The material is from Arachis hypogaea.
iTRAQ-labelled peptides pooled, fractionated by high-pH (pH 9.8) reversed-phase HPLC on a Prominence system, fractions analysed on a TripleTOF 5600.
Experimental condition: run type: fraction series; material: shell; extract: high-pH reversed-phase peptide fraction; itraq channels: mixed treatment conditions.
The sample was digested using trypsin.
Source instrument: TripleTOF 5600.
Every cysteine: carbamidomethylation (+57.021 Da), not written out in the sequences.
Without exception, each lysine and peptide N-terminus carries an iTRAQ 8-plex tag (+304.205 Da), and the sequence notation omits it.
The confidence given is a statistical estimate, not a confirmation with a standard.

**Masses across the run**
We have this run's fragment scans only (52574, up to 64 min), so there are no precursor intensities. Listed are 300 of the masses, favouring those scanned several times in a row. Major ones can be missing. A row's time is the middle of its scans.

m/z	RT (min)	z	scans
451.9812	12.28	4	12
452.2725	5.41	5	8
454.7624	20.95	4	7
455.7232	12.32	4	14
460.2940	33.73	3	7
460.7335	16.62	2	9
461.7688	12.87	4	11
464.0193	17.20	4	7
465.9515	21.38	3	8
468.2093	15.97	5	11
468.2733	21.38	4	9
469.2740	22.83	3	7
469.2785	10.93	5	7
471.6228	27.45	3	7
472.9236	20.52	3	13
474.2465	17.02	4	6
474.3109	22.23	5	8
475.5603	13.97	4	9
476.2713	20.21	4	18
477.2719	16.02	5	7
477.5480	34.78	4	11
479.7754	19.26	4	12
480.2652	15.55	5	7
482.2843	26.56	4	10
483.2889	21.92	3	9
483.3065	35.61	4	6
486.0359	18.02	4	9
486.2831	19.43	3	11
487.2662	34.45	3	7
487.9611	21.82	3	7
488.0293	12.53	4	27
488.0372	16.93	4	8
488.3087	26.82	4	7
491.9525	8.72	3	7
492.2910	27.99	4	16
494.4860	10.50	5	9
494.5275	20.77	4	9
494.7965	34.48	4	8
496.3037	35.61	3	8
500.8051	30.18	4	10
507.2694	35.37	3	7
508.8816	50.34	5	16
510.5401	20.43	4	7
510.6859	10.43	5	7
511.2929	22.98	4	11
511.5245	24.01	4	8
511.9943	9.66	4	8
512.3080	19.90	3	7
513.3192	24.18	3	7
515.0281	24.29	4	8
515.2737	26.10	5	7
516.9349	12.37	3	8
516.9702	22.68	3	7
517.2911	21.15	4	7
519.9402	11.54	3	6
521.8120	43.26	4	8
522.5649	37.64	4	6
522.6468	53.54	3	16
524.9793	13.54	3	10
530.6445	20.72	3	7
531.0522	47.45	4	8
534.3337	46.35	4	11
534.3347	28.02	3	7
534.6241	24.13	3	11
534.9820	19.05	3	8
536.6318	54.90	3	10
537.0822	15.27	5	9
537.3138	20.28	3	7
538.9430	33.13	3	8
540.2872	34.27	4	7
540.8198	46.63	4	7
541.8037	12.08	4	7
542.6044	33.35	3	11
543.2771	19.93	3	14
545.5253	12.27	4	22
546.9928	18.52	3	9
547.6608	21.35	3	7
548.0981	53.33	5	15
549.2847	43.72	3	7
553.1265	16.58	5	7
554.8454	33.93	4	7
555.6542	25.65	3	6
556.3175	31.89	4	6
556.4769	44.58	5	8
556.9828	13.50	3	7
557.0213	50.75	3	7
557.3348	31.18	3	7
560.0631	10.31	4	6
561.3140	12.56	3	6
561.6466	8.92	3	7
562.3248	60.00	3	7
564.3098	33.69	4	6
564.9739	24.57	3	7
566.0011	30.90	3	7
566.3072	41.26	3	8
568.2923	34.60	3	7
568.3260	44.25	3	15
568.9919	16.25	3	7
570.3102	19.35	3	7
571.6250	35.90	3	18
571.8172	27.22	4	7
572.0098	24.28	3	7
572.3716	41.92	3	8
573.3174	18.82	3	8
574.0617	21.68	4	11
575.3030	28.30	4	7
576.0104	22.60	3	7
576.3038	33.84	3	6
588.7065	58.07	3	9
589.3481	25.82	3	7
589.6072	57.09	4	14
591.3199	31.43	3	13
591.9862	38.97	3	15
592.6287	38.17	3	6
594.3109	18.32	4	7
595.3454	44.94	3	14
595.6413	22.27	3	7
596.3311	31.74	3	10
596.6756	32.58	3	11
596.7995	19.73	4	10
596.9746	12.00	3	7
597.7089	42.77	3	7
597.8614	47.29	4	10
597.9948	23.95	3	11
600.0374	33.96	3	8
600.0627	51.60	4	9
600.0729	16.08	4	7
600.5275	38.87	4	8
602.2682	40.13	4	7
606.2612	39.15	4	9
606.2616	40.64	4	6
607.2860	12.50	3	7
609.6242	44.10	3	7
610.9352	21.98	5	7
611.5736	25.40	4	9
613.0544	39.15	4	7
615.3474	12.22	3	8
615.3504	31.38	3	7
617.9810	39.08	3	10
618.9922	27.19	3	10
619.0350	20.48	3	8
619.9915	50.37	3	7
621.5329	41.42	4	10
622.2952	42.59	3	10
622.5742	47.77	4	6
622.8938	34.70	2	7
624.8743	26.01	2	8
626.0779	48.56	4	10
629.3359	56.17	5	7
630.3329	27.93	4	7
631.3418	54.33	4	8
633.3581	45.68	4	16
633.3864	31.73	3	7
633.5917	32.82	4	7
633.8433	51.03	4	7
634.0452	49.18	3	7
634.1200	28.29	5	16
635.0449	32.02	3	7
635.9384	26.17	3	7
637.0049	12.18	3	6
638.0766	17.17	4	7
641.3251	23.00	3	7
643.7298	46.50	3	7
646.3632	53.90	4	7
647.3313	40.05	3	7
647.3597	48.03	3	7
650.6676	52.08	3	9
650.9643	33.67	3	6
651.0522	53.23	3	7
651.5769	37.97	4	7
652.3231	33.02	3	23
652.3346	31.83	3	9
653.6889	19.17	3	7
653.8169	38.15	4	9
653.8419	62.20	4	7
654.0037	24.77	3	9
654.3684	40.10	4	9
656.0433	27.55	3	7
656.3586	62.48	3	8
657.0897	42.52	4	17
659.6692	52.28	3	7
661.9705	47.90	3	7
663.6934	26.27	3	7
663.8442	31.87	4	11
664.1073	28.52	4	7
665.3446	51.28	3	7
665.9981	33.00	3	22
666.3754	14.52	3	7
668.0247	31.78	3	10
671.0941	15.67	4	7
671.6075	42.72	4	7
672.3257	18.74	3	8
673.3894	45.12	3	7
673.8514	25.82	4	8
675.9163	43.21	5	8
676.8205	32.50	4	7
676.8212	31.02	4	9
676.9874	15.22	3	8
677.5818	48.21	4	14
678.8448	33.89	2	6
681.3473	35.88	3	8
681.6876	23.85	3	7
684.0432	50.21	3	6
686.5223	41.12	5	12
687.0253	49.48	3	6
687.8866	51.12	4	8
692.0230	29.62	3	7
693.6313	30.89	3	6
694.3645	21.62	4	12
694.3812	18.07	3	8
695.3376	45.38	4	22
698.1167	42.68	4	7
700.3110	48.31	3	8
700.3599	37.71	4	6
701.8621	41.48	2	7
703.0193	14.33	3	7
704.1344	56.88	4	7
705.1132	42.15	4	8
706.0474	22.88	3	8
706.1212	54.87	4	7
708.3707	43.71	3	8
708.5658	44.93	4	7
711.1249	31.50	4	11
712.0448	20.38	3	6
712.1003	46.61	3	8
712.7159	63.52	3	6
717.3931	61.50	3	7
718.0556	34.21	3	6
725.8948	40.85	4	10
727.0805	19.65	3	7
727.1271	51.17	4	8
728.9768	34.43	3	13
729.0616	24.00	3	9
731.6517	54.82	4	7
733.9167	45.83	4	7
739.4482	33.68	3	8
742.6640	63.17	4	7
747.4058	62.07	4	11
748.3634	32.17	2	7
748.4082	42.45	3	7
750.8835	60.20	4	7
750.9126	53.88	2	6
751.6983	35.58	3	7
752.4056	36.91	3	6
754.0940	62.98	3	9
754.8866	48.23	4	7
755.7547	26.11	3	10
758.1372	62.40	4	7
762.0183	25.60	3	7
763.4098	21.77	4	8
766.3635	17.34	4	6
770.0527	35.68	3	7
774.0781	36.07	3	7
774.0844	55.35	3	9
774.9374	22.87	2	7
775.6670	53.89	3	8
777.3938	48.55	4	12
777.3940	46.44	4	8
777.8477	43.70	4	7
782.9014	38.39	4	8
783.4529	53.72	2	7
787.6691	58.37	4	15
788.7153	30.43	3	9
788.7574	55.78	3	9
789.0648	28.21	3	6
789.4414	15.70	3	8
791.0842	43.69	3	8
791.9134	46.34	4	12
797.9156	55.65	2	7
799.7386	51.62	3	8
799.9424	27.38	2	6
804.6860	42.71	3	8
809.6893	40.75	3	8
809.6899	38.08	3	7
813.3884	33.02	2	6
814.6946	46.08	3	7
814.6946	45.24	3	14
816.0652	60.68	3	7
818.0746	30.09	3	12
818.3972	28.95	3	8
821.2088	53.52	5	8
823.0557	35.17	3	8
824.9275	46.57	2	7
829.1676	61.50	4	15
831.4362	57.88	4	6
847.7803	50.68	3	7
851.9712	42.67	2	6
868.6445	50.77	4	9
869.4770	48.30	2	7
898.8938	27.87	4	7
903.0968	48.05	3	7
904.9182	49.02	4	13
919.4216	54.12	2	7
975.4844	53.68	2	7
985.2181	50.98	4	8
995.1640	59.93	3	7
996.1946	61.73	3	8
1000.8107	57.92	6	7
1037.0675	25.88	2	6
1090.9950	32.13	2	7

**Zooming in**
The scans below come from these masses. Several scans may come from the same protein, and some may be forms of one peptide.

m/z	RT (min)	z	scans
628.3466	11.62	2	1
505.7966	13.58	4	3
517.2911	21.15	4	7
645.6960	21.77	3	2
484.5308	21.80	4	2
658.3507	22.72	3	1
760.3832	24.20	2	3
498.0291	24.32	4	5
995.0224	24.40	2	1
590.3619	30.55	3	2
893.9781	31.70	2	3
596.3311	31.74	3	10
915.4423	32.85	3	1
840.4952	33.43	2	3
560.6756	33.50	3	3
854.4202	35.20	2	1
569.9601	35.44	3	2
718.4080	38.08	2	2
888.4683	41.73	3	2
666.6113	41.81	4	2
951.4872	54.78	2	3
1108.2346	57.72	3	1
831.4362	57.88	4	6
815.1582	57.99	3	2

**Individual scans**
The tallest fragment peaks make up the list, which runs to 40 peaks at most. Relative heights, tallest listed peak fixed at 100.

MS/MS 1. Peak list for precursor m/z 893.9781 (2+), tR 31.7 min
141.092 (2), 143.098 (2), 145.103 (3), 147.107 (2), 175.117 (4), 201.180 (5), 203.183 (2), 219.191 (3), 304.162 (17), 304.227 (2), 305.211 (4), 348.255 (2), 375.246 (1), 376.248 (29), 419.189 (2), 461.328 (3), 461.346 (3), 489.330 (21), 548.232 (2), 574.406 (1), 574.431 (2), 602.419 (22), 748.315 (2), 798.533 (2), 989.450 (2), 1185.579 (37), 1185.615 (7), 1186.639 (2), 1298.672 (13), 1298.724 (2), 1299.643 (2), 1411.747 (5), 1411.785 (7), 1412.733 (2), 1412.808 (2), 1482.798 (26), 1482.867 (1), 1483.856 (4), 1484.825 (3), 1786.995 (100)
Assignments:
m/z 175.12: y1 +R
m/z 304.16: y2 +E
m/z 419.19: y3 +D
m/z 548.23: y4 +E
m/z 748.32: y6 +AE
m/z 989.45: y8 +LQ
m/z 1185.58: y10 +PV
m/z 1298.67: y11 +L
m/z 1411.75: y12 +I
m/z 376.25: b1 +A
m/z 489.33: b2 +I
m/z 602.42: b3 +L
m/z 798.53: b5 +PV
m/z 1483.86: b11
m/z 348.26: a1
m/z 461.35: a2
m/z 574.43: a3
m/z 1787.00: precursor
m/z 305.21: cleaved tag
Proposed peptide: AILPVLQAEEDER - confident, 99%

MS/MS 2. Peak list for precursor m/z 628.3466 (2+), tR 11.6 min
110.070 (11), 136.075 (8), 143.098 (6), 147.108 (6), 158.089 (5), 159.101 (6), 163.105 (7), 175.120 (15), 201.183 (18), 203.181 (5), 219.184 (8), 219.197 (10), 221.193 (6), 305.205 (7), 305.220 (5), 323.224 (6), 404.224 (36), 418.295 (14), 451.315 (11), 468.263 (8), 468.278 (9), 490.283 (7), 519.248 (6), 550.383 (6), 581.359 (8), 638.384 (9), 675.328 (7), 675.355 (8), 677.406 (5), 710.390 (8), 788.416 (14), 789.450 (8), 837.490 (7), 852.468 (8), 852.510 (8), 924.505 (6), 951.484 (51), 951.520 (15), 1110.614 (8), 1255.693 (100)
Assignments:
m/z 175.12: y1 +R
m/z 404.22: y4 +ASA
m/z 519.25: y5 +N[Deamidated]
m/z 675.36: y7 +GV
m/z 788.42: y8 +L
m/z 468.28: b1 +Y
m/z 581.36: b2 +L
m/z 638.38: b3 +G
m/z 852.47: b5 +VN[Deamidated]
m/z 158.09: y1-NH3
m/z 1255.69: precursor
m/z 136.08: imm Y
Proposed peptide: YLGVN[Deamidated]ASAR - confident, 99%

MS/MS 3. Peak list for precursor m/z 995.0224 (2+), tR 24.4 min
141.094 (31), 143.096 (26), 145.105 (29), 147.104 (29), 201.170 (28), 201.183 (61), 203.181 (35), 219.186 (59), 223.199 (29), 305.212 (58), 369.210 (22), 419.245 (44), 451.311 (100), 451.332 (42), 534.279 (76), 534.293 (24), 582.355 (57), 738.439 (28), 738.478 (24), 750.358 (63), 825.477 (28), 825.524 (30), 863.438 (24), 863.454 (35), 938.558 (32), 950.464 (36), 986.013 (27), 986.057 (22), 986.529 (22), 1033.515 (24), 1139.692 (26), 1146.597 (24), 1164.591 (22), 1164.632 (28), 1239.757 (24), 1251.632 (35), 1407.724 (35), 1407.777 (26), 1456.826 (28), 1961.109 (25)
Assignments:
m/z 451.31: y1 +K
m/z 582.36: y2 +M
m/z 738.44: y4 +GV
m/z 825.48: y5 +S
m/z 938.56: y6 +L
m/z 419.25: b1 +N
m/z 534.28: b2 +D
m/z 750.36: b4 +SE
m/z 863.44: b5 +L
m/z 950.46: b6 +S
m/z 1164.59: b8 +TL
m/z 1251.63: b9 +S
m/z 1407.72: b11 +GV
m/z 1033.52: b7-H2O
m/z 1146.60: b8-H2O
m/z 986.01: precursor-H2O++
m/z 986.53: precursor-NH3++
m/z 305.21: cleaved tag
Proposed peptide: NDSELSTLSGVMK - confident, 99%

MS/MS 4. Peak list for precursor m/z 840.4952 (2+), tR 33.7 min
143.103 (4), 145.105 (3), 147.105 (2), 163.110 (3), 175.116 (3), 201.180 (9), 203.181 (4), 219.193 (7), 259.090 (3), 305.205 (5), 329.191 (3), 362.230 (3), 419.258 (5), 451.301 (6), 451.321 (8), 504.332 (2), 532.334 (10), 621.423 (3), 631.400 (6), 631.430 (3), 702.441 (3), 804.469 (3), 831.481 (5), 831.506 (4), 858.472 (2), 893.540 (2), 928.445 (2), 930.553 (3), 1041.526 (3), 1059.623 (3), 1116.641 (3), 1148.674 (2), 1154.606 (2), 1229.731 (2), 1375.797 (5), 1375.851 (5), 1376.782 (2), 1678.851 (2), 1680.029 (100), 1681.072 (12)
Assignments:
m/z 451.32: y1 +K
m/z 621.42: y3 +GL
m/z 1148.67: y8
m/z 362.23: b1 +G
m/z 419.26: b2 +G
m/z 532.33: b3 +L
m/z 631.40: b4 +V
m/z 702.44: b5 +A
m/z 831.48: b6 +E
m/z 930.55: b7 +V
m/z 1116.64: b9 +EG
m/z 831.51: precursor-H2O++
Proposed peptide: GGLVAEVEGLK - confident, 99%

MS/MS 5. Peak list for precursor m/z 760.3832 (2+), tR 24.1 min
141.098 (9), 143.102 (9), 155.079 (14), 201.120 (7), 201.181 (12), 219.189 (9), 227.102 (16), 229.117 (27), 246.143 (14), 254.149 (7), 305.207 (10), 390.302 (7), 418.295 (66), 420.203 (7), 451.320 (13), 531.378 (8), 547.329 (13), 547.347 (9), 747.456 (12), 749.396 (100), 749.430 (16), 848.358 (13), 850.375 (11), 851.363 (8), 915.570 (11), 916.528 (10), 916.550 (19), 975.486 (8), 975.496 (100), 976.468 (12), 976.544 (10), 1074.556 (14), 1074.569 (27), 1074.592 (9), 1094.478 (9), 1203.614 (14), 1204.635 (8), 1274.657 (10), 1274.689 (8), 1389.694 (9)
Assignments:
m/z 246.14: y2 +NI
m/z 418.30: b1 +I
m/z 547.35: b2 +E
m/z 749.40: b4 +SD
m/z 975.50: b6 +PE
m/z 1074.56: b7 +V
m/z 1203.61: b8 +E
m/z 1274.66: b9 +A
m/z 229.12: y2-NH3
m/z 390.30: a1
m/z 227.10: internal PE
Proposed peptide: IESDPEVEANI - confident, 99%

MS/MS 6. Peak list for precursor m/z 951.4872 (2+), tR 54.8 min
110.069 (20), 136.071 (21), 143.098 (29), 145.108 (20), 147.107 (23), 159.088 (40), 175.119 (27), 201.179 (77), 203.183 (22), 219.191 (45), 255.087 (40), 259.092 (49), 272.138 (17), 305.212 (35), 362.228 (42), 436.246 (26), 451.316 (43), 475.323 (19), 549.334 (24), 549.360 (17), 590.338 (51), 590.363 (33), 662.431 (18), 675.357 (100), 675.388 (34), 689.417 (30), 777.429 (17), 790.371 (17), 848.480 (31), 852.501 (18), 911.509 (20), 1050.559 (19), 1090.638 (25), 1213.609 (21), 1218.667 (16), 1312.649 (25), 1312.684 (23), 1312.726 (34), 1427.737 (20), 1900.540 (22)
Assignments:
m/z 175.12: y1 +R
m/z 675.36: y5
m/z 790.37: y6 +D
m/z 1213.61: y9 +YFL
m/z 1312.68: y10 +V
m/z 362.23: b1 +G
m/z 475.32: b2 +L
m/z 590.34: b3 +D
m/z 689.42: b4 +V
m/z 272.14: y2-NH3
m/z 305.21: cleaved tag
Proposed peptide: GLDVYFLDLSWNR - confident, 99%

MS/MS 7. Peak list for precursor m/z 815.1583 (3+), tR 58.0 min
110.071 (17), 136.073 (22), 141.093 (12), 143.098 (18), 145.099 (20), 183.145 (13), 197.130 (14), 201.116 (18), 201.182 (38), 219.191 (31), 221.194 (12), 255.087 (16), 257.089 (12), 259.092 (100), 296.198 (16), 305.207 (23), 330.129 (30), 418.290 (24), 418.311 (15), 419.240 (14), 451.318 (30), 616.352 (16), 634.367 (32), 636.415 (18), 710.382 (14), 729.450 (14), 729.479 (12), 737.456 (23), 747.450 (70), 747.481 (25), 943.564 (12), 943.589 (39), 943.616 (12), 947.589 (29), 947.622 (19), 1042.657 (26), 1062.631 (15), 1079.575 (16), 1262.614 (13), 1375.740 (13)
Assignments:
m/z 451.32: y1 +K
m/z 737.46: y4 +TGQ
m/z 947.59: y6 +PI
m/z 418.29: b1 +L
m/z 634.37: b3 +ES
m/z 747.45: b4 +I
m/z 943.56: b6 +PV
m/z 1042.66: b7 +V
m/z 616.35: b3-H2O
m/z 729.45: b4-H2O
m/z 296.20: internal PVV
Proposed peptide: LESIPVVLIIDPITGQK - leaning, 65%; alternatively LESIPVVLLIDPITGQK - doubtful, 30%
These differ only by I and L, which have the same mass.

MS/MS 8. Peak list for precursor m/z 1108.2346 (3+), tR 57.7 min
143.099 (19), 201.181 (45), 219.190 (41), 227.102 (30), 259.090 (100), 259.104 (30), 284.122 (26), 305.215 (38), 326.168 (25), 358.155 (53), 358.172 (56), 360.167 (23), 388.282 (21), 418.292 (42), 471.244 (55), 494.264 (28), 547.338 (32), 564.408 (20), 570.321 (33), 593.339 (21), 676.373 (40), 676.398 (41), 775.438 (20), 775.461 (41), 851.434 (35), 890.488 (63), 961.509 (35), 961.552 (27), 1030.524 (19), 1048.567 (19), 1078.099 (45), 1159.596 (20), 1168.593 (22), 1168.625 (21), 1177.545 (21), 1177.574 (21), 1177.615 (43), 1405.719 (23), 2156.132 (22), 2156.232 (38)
Assignments:
m/z 1168.63: y11
m/z 418.29: b1 +L
m/z 547.34: b2 +E
m/z 676.37: b3 +E
m/z 775.46: b4 +V
m/z 890.49: b5 +D
m/z 961.51: b6 +A
m/z 1048.57: b7 +S
m/z 1177.57: b8 +E
m/z 1405.72: b10 +VE
m/z 1078.10: b14++
m/z 1030.52: b7-H2O
m/z 1159.60: b8-H2O
m/z 494.26: internal PLGPE
m/z 305.22: cleaved tag
Proposed peptide: LEEVDASEVEAVFKPLGPEVEELSV - fairly confident, 90%

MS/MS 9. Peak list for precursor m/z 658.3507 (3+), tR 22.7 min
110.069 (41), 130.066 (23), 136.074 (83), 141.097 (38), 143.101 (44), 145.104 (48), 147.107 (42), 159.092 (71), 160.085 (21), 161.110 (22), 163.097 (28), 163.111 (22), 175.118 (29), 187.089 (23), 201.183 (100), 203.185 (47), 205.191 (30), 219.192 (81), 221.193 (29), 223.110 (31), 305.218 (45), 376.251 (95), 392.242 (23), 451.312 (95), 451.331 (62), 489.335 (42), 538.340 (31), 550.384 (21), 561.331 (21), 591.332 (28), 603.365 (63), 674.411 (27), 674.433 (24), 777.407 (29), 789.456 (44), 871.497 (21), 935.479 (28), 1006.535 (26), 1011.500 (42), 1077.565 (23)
Assignments:
m/z 451.31: y1 +K
m/z 550.38: y2 +V
m/z 376.25: b1 +A
m/z 489.34: b2 +L
m/z 603.37: b3 +N
m/z 674.41: b4 +A
m/z 935.48: b6 +M[Oxidation]N
Proposed peptide: ALNAM[Oxidation]NLEMDVK - fairly confident, 95%

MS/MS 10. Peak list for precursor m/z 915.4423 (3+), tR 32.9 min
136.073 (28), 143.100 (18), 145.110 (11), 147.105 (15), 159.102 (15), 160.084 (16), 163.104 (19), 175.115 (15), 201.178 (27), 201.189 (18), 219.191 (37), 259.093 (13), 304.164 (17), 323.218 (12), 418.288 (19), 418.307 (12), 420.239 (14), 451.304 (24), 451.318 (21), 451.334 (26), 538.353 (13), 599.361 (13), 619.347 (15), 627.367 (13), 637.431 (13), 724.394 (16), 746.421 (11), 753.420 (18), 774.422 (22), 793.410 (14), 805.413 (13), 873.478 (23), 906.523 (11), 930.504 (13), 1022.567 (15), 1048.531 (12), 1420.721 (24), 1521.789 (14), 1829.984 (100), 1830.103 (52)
Assignments: no assignments
Proposed peptide: unknown

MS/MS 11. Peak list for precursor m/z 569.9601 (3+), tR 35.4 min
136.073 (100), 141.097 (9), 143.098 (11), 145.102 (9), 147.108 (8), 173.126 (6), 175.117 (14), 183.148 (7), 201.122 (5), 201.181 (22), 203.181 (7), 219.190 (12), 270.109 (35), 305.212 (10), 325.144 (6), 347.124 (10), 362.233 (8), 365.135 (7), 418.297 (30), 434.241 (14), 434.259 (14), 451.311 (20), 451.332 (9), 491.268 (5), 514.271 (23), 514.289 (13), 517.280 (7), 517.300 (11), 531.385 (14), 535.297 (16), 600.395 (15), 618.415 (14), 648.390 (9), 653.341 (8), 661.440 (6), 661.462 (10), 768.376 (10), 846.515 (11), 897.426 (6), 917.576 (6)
Assignments:
m/z 175.12: y1 +R
m/z 653.34: y5
m/z 768.38: y6 +D
m/z 897.43: y7 +E
m/z 434.26: b1 +E
m/z 535.30: b2 +T
m/z 648.39: b3 +L
m/z 517.30: b2-H2O
m/z 136.07: imm Y
m/z 305.21: cleaved tag
Proposed peptide: ETLYEDSMLFR - confident, 99%

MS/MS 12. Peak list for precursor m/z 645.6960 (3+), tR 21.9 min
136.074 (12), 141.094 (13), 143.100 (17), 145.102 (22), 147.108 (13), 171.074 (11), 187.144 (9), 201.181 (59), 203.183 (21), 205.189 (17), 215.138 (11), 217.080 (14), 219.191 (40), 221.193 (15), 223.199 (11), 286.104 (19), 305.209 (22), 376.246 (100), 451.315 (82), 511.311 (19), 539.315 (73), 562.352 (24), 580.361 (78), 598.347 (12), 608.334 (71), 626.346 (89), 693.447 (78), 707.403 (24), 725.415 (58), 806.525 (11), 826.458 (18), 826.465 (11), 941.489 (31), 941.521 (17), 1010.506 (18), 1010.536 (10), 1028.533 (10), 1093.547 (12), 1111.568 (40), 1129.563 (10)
Assignments:
m/z 451.32: y1 +K
m/z 580.36: y2 +E
m/z 693.45: y3 +L
m/z 806.53: y4 +I
m/z 376.25: b1 +A
m/z 539.32: b2 +Y
m/z 626.35: b3 +S
m/z 725.42: b4 +V
m/z 826.46: b5 +T
m/z 941.49: b6 +D
m/z 1028.53: b7 +S
m/z 1129.56: b8 +T
m/z 562.35: y2-H2O
m/z 608.33: b3-H2O
m/z 707.40: b4-H2O
m/z 1010.51: b7-H2O
m/z 1111.57: b8-H2O
m/z 511.31: a2
m/z 598.35: a3
m/z 187.14: internal TI-CO
m/z 215.14: internal TI
m/z 217.08: internal TD
m/z 136.07: imm Y
Proposed peptide: AYSVTDSTILEK - confident, 99%

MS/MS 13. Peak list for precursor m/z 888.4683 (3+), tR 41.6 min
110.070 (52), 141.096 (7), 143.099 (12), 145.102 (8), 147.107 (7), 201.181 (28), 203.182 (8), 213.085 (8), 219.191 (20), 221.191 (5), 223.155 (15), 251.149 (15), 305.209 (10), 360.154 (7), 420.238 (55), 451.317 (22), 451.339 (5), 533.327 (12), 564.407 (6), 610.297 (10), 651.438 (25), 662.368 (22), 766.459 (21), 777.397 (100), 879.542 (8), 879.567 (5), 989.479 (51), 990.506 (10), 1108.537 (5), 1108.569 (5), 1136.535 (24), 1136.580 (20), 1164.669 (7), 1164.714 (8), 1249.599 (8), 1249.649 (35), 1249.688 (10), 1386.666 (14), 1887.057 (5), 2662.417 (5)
Assignments:
m/z 451.32: y1 +K
m/z 564.41: y2 +I
m/z 651.44: y3 +S
m/z 766.46: y4 +N[Deamidated]
m/z 879.54: y5 +I
m/z 1164.67: y8 +GID
m/z 1887.06: y14
m/z 420.24: b1 +D
m/z 533.33: b2 +I
m/z 662.37: b3 +E
m/z 777.40: b4 +D
m/z 989.48: b6 +PD
m/z 1136.54: b7 +F
m/z 1249.65: b8 +I
m/z 1386.67: b9 +H
m/z 213.09: internal DP
m/z 223.16: internal IH-CO
m/z 251.15: internal IH
m/z 360.15: internal PDF
m/z 610.30: internal PDFIH
m/z 110.07: imm H
Proposed peptide: DIEDPDFIHIGIDIN[Deamidated]SIK - confident, 99%

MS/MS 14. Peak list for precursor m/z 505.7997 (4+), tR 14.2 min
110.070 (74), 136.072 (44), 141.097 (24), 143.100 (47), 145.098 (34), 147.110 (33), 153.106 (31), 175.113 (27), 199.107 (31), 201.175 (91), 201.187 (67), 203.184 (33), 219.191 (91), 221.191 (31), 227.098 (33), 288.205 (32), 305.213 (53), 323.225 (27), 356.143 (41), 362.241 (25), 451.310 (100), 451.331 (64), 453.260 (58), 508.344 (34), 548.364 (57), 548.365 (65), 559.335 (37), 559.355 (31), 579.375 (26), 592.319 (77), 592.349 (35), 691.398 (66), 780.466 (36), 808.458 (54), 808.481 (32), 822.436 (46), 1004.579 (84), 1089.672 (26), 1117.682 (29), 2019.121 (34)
Assignments:
m/z 451.31: y1 +K
m/z 548.37: y2 +P
m/z 808.46: b4
m/z 453.26: b5++ +P
m/z 1004.58: b6 +V
m/z 559.34: b7++ +L
m/z 780.47: a4
m/z 356.14: internal PEE
m/z 305.21: cleaved tag
Proposed peptide: RPSYPVLPEEPK - confident, 99%

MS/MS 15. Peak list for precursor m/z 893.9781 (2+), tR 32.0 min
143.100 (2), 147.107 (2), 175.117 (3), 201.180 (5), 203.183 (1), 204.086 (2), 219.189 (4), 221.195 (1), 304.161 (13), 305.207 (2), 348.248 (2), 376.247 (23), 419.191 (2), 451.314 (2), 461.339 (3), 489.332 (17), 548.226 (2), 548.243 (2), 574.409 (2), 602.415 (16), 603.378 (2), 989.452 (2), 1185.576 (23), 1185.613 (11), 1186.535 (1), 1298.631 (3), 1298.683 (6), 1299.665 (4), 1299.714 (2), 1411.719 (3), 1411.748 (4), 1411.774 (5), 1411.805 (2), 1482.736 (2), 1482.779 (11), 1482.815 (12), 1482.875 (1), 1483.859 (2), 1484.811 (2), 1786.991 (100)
Same precursor as scan 1 and at about the same time. Shared peaks include scan 1's y1, y2, y3, y4, y8, y10, y11 and y12.
Assignments:
m/z 175.12: y1 +R
m/z 304.16: y2 +E
m/z 419.19: y3 +D
m/z 548.23: y4 +E
m/z 989.45: y8
m/z 1185.58: y10 +PV
m/z 1298.68: y11 +L
m/z 1411.75: y12 +I
m/z 376.25: b1 +A
m/z 489.33: b2 +I
m/z 602.42: b3 +L
m/z 1483.86: b11
m/z 348.25: a1
m/z 461.34: a2
m/z 1786.99: precursor
Proposed peptide: AILPVLQAEEDER - confident, 99%

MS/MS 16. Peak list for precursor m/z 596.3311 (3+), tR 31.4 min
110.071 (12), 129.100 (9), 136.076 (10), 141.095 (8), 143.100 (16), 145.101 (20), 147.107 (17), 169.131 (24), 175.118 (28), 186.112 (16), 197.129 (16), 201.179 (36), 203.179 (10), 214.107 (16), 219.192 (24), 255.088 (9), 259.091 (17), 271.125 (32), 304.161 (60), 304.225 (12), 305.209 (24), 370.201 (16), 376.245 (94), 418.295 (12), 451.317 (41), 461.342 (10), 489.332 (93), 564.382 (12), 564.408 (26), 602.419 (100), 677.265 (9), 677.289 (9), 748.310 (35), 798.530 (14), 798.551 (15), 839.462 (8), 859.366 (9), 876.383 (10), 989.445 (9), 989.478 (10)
The same neutral mass as scan 1, at another charge and at about the same time. Recurring here: that scan's b1, b2, b3, b5, y1, y2, y6 and y8.
Assignments:
m/z 175.12: y1 +R
m/z 304.16: y2 +E
m/z 677.27: y5 +EED
m/z 748.31: y6 +A
m/z 876.38: y7 +Q
m/z 989.45: y8 +L
m/z 376.25: b1 +A
m/z 489.33: b2 +I
m/z 602.42: b3 +L
m/z 798.53: b5 +PV
m/z 461.34: a2
m/z 169.13: internal PV-CO
m/z 197.13: internal PV
m/z 259.09: internal EE
m/z 305.21: cleaved tag
Proposed peptide: AILPVLQAEEDER - confident, 99%

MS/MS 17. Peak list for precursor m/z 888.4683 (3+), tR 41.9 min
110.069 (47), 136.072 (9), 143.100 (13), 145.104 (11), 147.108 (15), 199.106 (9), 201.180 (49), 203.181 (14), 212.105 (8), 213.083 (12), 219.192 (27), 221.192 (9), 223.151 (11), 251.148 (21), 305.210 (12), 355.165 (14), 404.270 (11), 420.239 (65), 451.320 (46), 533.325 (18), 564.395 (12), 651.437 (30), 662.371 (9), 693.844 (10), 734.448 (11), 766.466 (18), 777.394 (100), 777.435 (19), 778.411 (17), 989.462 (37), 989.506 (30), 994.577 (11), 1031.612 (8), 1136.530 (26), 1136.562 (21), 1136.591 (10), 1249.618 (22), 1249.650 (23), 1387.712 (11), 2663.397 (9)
The same precursor as scan 13 and at about the same time. Recurring here: that scan's b3, b4, b6, b7, y1, y2, y3 and y4.
Assignments:
m/z 451.32: y1 +K
m/z 564.40: y2 +I
m/z 651.44: y3 +S
m/z 766.47: y4 +N[Deamidated]
m/z 994.58: y6 +DI
m/z 420.24: b1 +D
m/z 533.33: b2 +I
m/z 662.37: b3 +E
m/z 777.39: b4 +D
m/z 989.46: b6 +PD
m/z 1136.53: b7 +F
m/z 1249.62: b8 +I
m/z 693.84: b9++ +H
m/z 110.07: imm H
m/z 305.21: cleaved tag
Proposed peptide: DIEDPDFIHIGIDIN[Deamidated]SIK - confident, 99%

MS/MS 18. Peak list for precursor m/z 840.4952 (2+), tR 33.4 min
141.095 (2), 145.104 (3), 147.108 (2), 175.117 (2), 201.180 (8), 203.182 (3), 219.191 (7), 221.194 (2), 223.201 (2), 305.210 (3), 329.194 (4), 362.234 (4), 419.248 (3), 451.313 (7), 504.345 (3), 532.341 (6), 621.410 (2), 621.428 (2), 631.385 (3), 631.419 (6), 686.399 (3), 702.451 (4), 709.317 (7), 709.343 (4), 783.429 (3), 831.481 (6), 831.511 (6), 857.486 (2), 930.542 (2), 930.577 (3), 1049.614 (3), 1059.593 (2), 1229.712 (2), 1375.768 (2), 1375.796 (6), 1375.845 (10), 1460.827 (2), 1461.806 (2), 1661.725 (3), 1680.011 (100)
Same precursor as scan 4 and at about the same time. Shared peaks include scan 4's b1, b2, b3, b5, b6, b7, y1 and y3.
Assignments:
m/z 451.31: y1 +K
m/z 621.43: y3 +GL
m/z 1049.61: y7
m/z 631.39: y9++ +LV
m/z 362.23: b1 +G
m/z 419.25: b2 +G
m/z 532.34: b3 +L
m/z 631.42: b4 +V
m/z 702.45: b5 +A
m/z 831.48: b6 +E
m/z 930.54: b7 +V
m/z 1059.59: b8 +E
m/z 1229.71: b10 +GL
m/z 504.35: a3
m/z 831.51: precursor-H2O++
m/z 1680.01: precursor
m/z 305.21: cleaved tag
Proposed peptide: GGLVAEVEGLK - confident, 99%

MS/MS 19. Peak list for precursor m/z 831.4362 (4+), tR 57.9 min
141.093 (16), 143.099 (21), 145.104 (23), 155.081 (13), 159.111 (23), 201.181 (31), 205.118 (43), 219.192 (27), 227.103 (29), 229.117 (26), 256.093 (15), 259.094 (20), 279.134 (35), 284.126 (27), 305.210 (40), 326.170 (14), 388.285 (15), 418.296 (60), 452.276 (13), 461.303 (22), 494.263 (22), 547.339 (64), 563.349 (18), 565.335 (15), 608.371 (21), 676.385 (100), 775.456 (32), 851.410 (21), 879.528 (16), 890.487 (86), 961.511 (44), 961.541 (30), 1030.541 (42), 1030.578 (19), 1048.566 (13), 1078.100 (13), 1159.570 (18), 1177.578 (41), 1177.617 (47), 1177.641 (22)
Same neutral mass as scan 8, at another charge and at about the same time. Shared peaks include that scan's b2, b3, b4, b5, b6, b7, b8 and b14++.
Assignments:
m/z 205.12: y2 +SV
m/z 418.30: b1 +L
m/z 547.34: b2 +E
m/z 676.39: b3 +E
m/z 775.46: b4 +V
m/z 890.49: b5 +D
m/z 961.51: b6 +A
m/z 1048.57: b7 +S
m/z 1177.58: b8 +E
m/z 1078.10: b14++
m/z 1030.54: b7-H2O
m/z 1159.57: b8-H2O
m/z 155.08: internal GP
m/z 227.10: internal PE
m/z 229.12: internal EV
m/z 259.09: internal EE
m/z 284.13: internal GPE
m/z 326.17: internal PEV
m/z 494.26: internal PLGPE
Proposed peptide: LEEVDASEVEAVFKPLGPEVEELSV - fairly confident, 90%

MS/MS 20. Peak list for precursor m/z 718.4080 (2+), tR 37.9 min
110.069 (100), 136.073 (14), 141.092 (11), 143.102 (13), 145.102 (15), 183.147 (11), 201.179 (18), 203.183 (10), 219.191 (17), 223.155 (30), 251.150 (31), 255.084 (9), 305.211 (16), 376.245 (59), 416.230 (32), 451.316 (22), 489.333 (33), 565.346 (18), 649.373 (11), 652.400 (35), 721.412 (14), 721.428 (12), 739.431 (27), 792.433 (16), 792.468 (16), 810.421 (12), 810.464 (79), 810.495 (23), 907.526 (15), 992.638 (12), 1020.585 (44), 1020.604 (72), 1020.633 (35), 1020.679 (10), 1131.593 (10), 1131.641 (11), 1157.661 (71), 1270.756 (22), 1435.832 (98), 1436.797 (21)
Assignments:
m/z 416.23: y3 +HIF
m/z 376.25: b1 +A
m/z 489.33: b2 +L
m/z 652.40: b3 +Y
m/z 739.43: b4 +S
m/z 810.46: b5 +A
m/z 907.53: b6 +P
m/z 1020.60: b7 +I
m/z 1157.66: b8 +H
m/z 1270.76: b9 +I
m/z 721.41: b4-H2O
m/z 792.47: b5-H2O
m/z 1435.83: precursor
m/z 223.16: internal IH-CO
m/z 251.15: internal IH
m/z 110.07: imm H
m/z 136.07: imm Y
m/z 305.21: cleaved tag
Proposed peptide: ALYSAPIHIF - confident, 99%

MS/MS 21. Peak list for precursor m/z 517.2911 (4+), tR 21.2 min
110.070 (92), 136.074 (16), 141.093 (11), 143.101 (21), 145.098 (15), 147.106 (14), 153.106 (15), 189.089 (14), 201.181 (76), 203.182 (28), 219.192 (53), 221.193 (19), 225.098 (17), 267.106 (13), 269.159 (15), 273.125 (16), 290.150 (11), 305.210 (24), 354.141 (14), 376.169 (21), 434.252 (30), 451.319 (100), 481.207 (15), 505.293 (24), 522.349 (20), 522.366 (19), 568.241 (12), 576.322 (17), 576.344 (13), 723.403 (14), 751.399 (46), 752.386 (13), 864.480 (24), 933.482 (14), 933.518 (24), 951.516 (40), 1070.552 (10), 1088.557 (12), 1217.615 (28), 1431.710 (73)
Assignments: no assignments
Proposed peptide: no reliable match

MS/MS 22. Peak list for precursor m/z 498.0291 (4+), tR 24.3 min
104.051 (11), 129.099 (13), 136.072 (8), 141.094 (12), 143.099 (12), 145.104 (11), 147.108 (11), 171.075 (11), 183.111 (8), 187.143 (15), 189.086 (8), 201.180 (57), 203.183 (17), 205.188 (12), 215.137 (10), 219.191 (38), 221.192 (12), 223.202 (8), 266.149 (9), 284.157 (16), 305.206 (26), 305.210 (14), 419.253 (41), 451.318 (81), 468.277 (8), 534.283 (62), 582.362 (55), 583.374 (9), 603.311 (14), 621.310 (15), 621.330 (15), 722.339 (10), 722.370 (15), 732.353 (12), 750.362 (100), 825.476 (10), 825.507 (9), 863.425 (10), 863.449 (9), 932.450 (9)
The same neutral mass as scan 3, in a different charge state and at about the same time. The peaks in common include that scan's b1, b2, b4, b5, y1, y2 and y5.
Assignments:
m/z 451.32: y1 +K
m/z 582.36: y2 +M
m/z 825.48: y5 +SGV
m/z 419.25: b1 +N
m/z 534.28: b2 +D
m/z 621.31: b3 +S
m/z 750.36: b4 +E
m/z 863.45: b5 +L
m/z 603.31: b3-H2O
m/z 732.35: b4-H2O
m/z 932.45: b6-H2O
m/z 171.08: internal ST-H2O
m/z 189.09: internal ST
m/z 104.05: imm M
m/z 305.21: cleaved tag
Proposed peptide: NDSELSTLSGVMK - confident, 99%

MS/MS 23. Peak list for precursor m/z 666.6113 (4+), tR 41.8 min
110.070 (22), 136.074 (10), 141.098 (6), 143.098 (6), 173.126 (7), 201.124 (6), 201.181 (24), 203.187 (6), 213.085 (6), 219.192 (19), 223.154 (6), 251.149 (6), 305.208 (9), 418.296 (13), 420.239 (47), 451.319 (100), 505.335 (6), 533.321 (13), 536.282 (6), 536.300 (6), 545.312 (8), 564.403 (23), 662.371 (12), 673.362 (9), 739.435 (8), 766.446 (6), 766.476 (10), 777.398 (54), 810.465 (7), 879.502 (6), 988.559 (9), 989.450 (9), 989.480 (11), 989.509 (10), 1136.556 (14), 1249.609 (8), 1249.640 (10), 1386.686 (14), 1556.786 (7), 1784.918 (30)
The same neutral mass as scan 13, in a different charge state and at about the same time. The peaks in common include scan 13's b4, b6, b7, b8, b9, y1, y2 and y4.
Assignments:
m/z 451.32: y1 +K
m/z 564.40: y2 +I
m/z 766.48: y4 +N[Deamidated]S
m/z 420.24: b1 +D
m/z 533.32: b2 +I
m/z 662.37: b3 +E
m/z 777.40: b4 +D
m/z 989.48: b6 +PD
m/z 1136.56: b7 +F
m/z 1249.64: b8 +I
m/z 1386.69: b9 +H
m/z 1556.79: b11 +IG
m/z 1784.92: b13 +ID
m/z 505.34: a2
m/z 201.12: internal SI
m/z 110.07: imm H
Proposed peptide: DIEDPDFIHIGIDIN[Deamidated]SIK - tentative, 55%; alternatively DIEDPDFIHIGIDINSIK picked at isotope +1 - tentative, 40%
Either deamidation, or the instrument picked a heavier isotope.

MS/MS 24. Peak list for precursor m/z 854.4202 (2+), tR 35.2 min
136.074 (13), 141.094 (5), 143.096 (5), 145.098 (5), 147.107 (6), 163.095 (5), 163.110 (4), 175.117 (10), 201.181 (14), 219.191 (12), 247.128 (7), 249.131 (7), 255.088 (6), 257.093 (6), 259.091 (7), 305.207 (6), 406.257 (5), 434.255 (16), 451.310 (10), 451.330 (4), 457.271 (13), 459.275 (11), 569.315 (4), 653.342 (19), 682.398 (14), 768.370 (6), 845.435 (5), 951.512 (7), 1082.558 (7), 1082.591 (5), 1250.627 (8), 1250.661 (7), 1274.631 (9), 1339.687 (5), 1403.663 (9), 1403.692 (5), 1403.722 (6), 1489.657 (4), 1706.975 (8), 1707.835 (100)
Same neutral mass as scan 11, in a different charge state and at about the same time. Shared peaks include scan 11's b1, y1, y5 and y6.
Assignments:
m/z 175.12: y1 +R
m/z 653.34: y5
m/z 768.37: y6 +D
m/z 434.26: b1 +E
m/z 406.26: a1
m/z 845.44: precursor-H2O++
m/z 136.07: imm Y
Proposed peptide: ETLYEDSMLFR - fairly confident, 90%

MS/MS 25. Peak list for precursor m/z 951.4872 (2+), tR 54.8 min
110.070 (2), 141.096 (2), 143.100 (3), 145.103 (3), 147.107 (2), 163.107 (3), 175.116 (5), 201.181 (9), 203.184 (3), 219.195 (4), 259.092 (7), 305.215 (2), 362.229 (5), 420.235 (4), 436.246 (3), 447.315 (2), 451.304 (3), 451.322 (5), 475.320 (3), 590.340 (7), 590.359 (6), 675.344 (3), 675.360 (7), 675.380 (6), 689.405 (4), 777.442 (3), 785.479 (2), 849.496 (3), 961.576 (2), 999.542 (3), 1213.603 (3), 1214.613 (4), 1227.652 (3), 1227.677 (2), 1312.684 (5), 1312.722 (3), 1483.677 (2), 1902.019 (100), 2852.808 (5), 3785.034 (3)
Same precursor as scan 6 and at about the same time. Shared peaks include scan 6's b1, b2, b3, b4, y1, y5, y9 and y10.
Assignments:
m/z 175.12: y1 +R
m/z 675.36: y5
m/z 1213.60: y9
m/z 1312.68: y10 +V
m/z 362.23: b1 +G
m/z 475.32: b2 +L
m/z 590.34: b3 +D
m/z 689.41: b4 +V
m/z 999.54: b6 +YF
m/z 1227.65: b8 +LD
m/z 447.32: a2
m/z 1214.61: y9 isotope
Proposed peptide: GLDVYFLDLSWNR - confident, 99%

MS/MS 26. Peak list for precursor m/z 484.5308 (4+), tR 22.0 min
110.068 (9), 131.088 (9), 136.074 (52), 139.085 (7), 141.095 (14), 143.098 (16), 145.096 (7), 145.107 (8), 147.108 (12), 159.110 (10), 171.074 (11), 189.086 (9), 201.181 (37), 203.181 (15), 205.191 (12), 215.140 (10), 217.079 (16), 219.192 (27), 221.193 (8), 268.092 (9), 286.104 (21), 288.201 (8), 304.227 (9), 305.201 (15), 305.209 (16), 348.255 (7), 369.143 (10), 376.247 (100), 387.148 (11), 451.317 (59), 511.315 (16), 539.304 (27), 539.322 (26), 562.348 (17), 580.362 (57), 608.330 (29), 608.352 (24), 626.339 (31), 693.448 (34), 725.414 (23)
Same neutral mass as scan 12, in a different charge state and at about the same time. Shared peaks include scan 12's b1, b2, b3, b4, y1, y2 and y3.
Assignments:
m/z 451.32: y1 +K
m/z 580.36: y2 +E
m/z 693.45: y3 +L
m/z 376.25: b1 +A
m/z 539.32: b2 +Y
m/z 626.34: b3 +S
m/z 725.41: b4 +V
m/z 562.35: y2-H2O
m/z 608.33: b3-H2O
m/z 348.26: a1
m/z 511.32: a2
m/z 189.09: internal ST
m/z 215.14: internal TI
m/z 136.07: imm Y
Proposed peptide: AYSVTDSTILEK - confident, 99%

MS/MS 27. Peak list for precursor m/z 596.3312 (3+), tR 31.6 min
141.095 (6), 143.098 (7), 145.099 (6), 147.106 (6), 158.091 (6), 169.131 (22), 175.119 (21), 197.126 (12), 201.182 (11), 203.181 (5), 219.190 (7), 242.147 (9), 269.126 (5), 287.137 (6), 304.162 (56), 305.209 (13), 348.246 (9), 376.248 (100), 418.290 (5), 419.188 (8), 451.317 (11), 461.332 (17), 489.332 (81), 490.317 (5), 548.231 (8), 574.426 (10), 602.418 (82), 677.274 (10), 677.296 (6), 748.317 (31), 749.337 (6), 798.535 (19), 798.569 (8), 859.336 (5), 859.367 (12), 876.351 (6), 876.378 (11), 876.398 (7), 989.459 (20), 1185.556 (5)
The same precursor as scan 16 and at about the same time. Shared peaks include that scan's b3, b5, y1, y2, y5, y6, y7 and y8.
Assignments:
m/z 175.12: y1 +R
m/z 304.16: y2 +E
m/z 419.19: y3 +D
m/z 548.23: y4 +E
m/z 677.27: y5 +E
m/z 748.32: y6 +A
m/z 876.38: y7 +Q
m/z 989.46: y8 +L
m/z 1185.56: y10 +PV
m/z 376.25: b1 +A
m/z 489.33: b2 +I
m/z 602.42: b3 +L
m/z 798.54: b5 +PV
m/z 158.09: y1-NH3
m/z 287.14: y2-NH3
m/z 859.34: y7-NH3
m/z 461.33: a2
m/z 574.43: a3
Proposed peptide: AILPVLQAEEDER - confident, 99%

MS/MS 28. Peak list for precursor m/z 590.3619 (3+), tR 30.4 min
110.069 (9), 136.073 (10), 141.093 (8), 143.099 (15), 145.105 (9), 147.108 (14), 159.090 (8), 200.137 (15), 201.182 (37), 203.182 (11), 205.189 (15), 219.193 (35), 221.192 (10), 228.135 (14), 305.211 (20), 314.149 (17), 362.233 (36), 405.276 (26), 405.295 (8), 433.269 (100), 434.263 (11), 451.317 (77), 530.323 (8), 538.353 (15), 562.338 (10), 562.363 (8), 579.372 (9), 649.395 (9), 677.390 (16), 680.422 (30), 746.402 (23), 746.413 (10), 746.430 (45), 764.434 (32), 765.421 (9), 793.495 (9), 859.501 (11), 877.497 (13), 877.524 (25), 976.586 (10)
Assignments:
m/z 451.32: y1 +K
m/z 579.37: y2 +Q
m/z 680.42: y3 +T
m/z 793.50: y4 +L
m/z 362.23: b1 +G
m/z 433.27: b2 +A
m/z 530.32: b3 +P
m/z 677.39: b4 +F
m/z 877.50: b6 +SL
m/z 976.59: b7 +V
m/z 746.41: b5-H2O
m/z 859.50: b6-H2O
m/z 405.28: a2
m/z 649.40: a4
m/z 305.21: cleaved tag
Proposed peptide: GAPFSLVLTQK - confident, 99%

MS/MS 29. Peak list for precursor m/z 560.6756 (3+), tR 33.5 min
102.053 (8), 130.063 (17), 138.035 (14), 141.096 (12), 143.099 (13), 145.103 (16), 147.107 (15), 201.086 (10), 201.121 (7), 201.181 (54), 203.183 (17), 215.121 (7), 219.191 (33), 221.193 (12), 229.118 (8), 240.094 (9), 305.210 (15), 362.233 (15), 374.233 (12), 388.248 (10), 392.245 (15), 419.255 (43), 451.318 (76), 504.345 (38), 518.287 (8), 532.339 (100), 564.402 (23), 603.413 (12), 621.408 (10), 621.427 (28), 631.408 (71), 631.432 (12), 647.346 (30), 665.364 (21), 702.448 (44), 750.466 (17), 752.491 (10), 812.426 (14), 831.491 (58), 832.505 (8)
The same neutral mass as scan 4, in a different charge state and at about the same time. The peaks in common include that scan's b1, b2, b3, b4, b5, b6, y1 and y3.
Assignments:
m/z 451.32: y1 +K
m/z 564.40: y2 +L
m/z 621.43: y3 +G
m/z 750.47: y4 +E
m/z 362.23: b1 +G
m/z 419.26: b2 +G
m/z 532.34: b3 +L
m/z 631.41: b4 +V
m/z 702.45: b5 +A
m/z 831.49: b6 +E
m/z 603.41: y3-H2O
m/z 832.51: y5-NH3
m/z 504.35: a3
m/z 201.09: internal AE
m/z 229.12: internal EV
m/z 305.21: cleaved tag
Proposed peptide: GGLVAEVEGLK - confident, 99%

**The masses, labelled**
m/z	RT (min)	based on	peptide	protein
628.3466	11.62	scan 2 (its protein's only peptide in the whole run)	YLGVN[Deamidated]ASAR	cysteine desulfurase (A0A445EFU9) (rests on one peptide)
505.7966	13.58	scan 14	RPSYPVLPEEPK	UBX domain-containing protein (A0A445ALV1)
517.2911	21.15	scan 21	unknown	-
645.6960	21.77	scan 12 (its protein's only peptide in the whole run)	AYSVTDSTILEK	protein-serine/threonine phosphatase (A0A445A3G6) (rests on one peptide)
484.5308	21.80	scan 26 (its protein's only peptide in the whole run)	AYSVTDSTILEK	protein-serine/threonine phosphatase (A0A445A3G6) (rests on one peptide)
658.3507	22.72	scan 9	ALNAM[Oxidation]NLEMDVK	3-hydroxyisobutyryl-CoA hydrolase (A0A445DXE5)
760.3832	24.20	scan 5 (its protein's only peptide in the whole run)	IESDPEVEANI	Low-density receptor-like protein (A0A445D7H1) (rests on one peptide)
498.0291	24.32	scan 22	NDSELSTLSGVMK	3-hydroxyisobutyryl-CoA hydrolase (A0A445DXE5)
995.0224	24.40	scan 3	NDSELSTLSGVMK	3-hydroxyisobutyryl-CoA hydrolase (A0A445DXE5)
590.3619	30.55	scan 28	GAPFSLVLTQK	3-hydroxyisobutyryl-CoA hydrolase (A0A445DXE5)
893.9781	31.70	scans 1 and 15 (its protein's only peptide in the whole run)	AILPVLQAEEDER	NADH dehydrogenase [ubiquinone] 1 alpha subcomplex subunit 13 (A0A444ZT40) (rests on one peptide)
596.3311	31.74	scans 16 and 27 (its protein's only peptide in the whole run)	AILPVLQAEEDER	NADH dehydrogenase [ubiquinone] 1 alpha subcomplex subunit 13 (A0A444ZT40) (rests on one peptide)
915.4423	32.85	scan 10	unknown	-
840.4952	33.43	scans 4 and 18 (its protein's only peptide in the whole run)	GGLVAEVEGLK	Small ribosomal subunit protein bS1c (A0A444ZEA1) (rests on one peptide)
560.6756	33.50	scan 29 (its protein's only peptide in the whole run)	GGLVAEVEGLK	Small ribosomal subunit protein bS1c (A0A444ZEA1) (rests on one peptide)
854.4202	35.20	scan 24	ETLYEDSMLFR	UBX domain-containing protein (A0A445ALV1)
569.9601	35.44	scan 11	ETLYEDSMLFR	UBX domain-containing protein (A0A445ALV1)
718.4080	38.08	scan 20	ALYSAPIHIF	Legume lectin domain-containing protein (A0A445CGD5)
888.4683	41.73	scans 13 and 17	DIEDPDFIHIGIDIN[Deamidated]SIK	Legume lectin domain-containing protein (A0A445CGD5)
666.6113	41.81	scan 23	DIEDPDFIHIGIDIN[Deamidated]SIK (uncertain)	Legume lectin domain-containing protein (A0A445CGD5)
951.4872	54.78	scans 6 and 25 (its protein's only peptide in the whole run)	GLDVYFLDLSWNR	Leucine-rich repeat-containing N-terminal plant-type domain-containing protein (A0A445DMD2) (rests on one peptide)
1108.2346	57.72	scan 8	LEEVDASEVEAVFKPLGPEVEELSV	3-hydroxyisobutyryl-CoA hydrolase (A0A445DXE5)
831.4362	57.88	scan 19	LEEVDASEVEAVFKPLGPEVEELSV	3-hydroxyisobutyryl-CoA hydrolase (A0A445DXE5)
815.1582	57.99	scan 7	LESIPVVLIIDPITGQK (I or L uncertain)	UBX domain-containing protein (A0A445ALV1)

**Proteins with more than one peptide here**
- Scans 3, 8, 9, 19, 22 and 28: 4 peptides of 3-hydroxyisobutyryl-CoA hydrolase (Ahy_A03g014327, A0A445DXE5). These scans cover residues 73-84, 359-369, 381-393 and 430-454 of its 454 residues.
- Scans 7, 11, 14 and 24: 3 peptides of UBX domain-containing protein (Ahy_B01g051441, A0A445ALV1). These scans cover residues 105-115, 246-262 and 385-396 of its 501 residues.
- Scans 13, 17, 20 and 23: 2 peptides of Legume lectin domain-containing protein (Ahy_A07g036498, A0A445CGD5). These scans cover residues 51-60 and 134-151 of its 278 residues.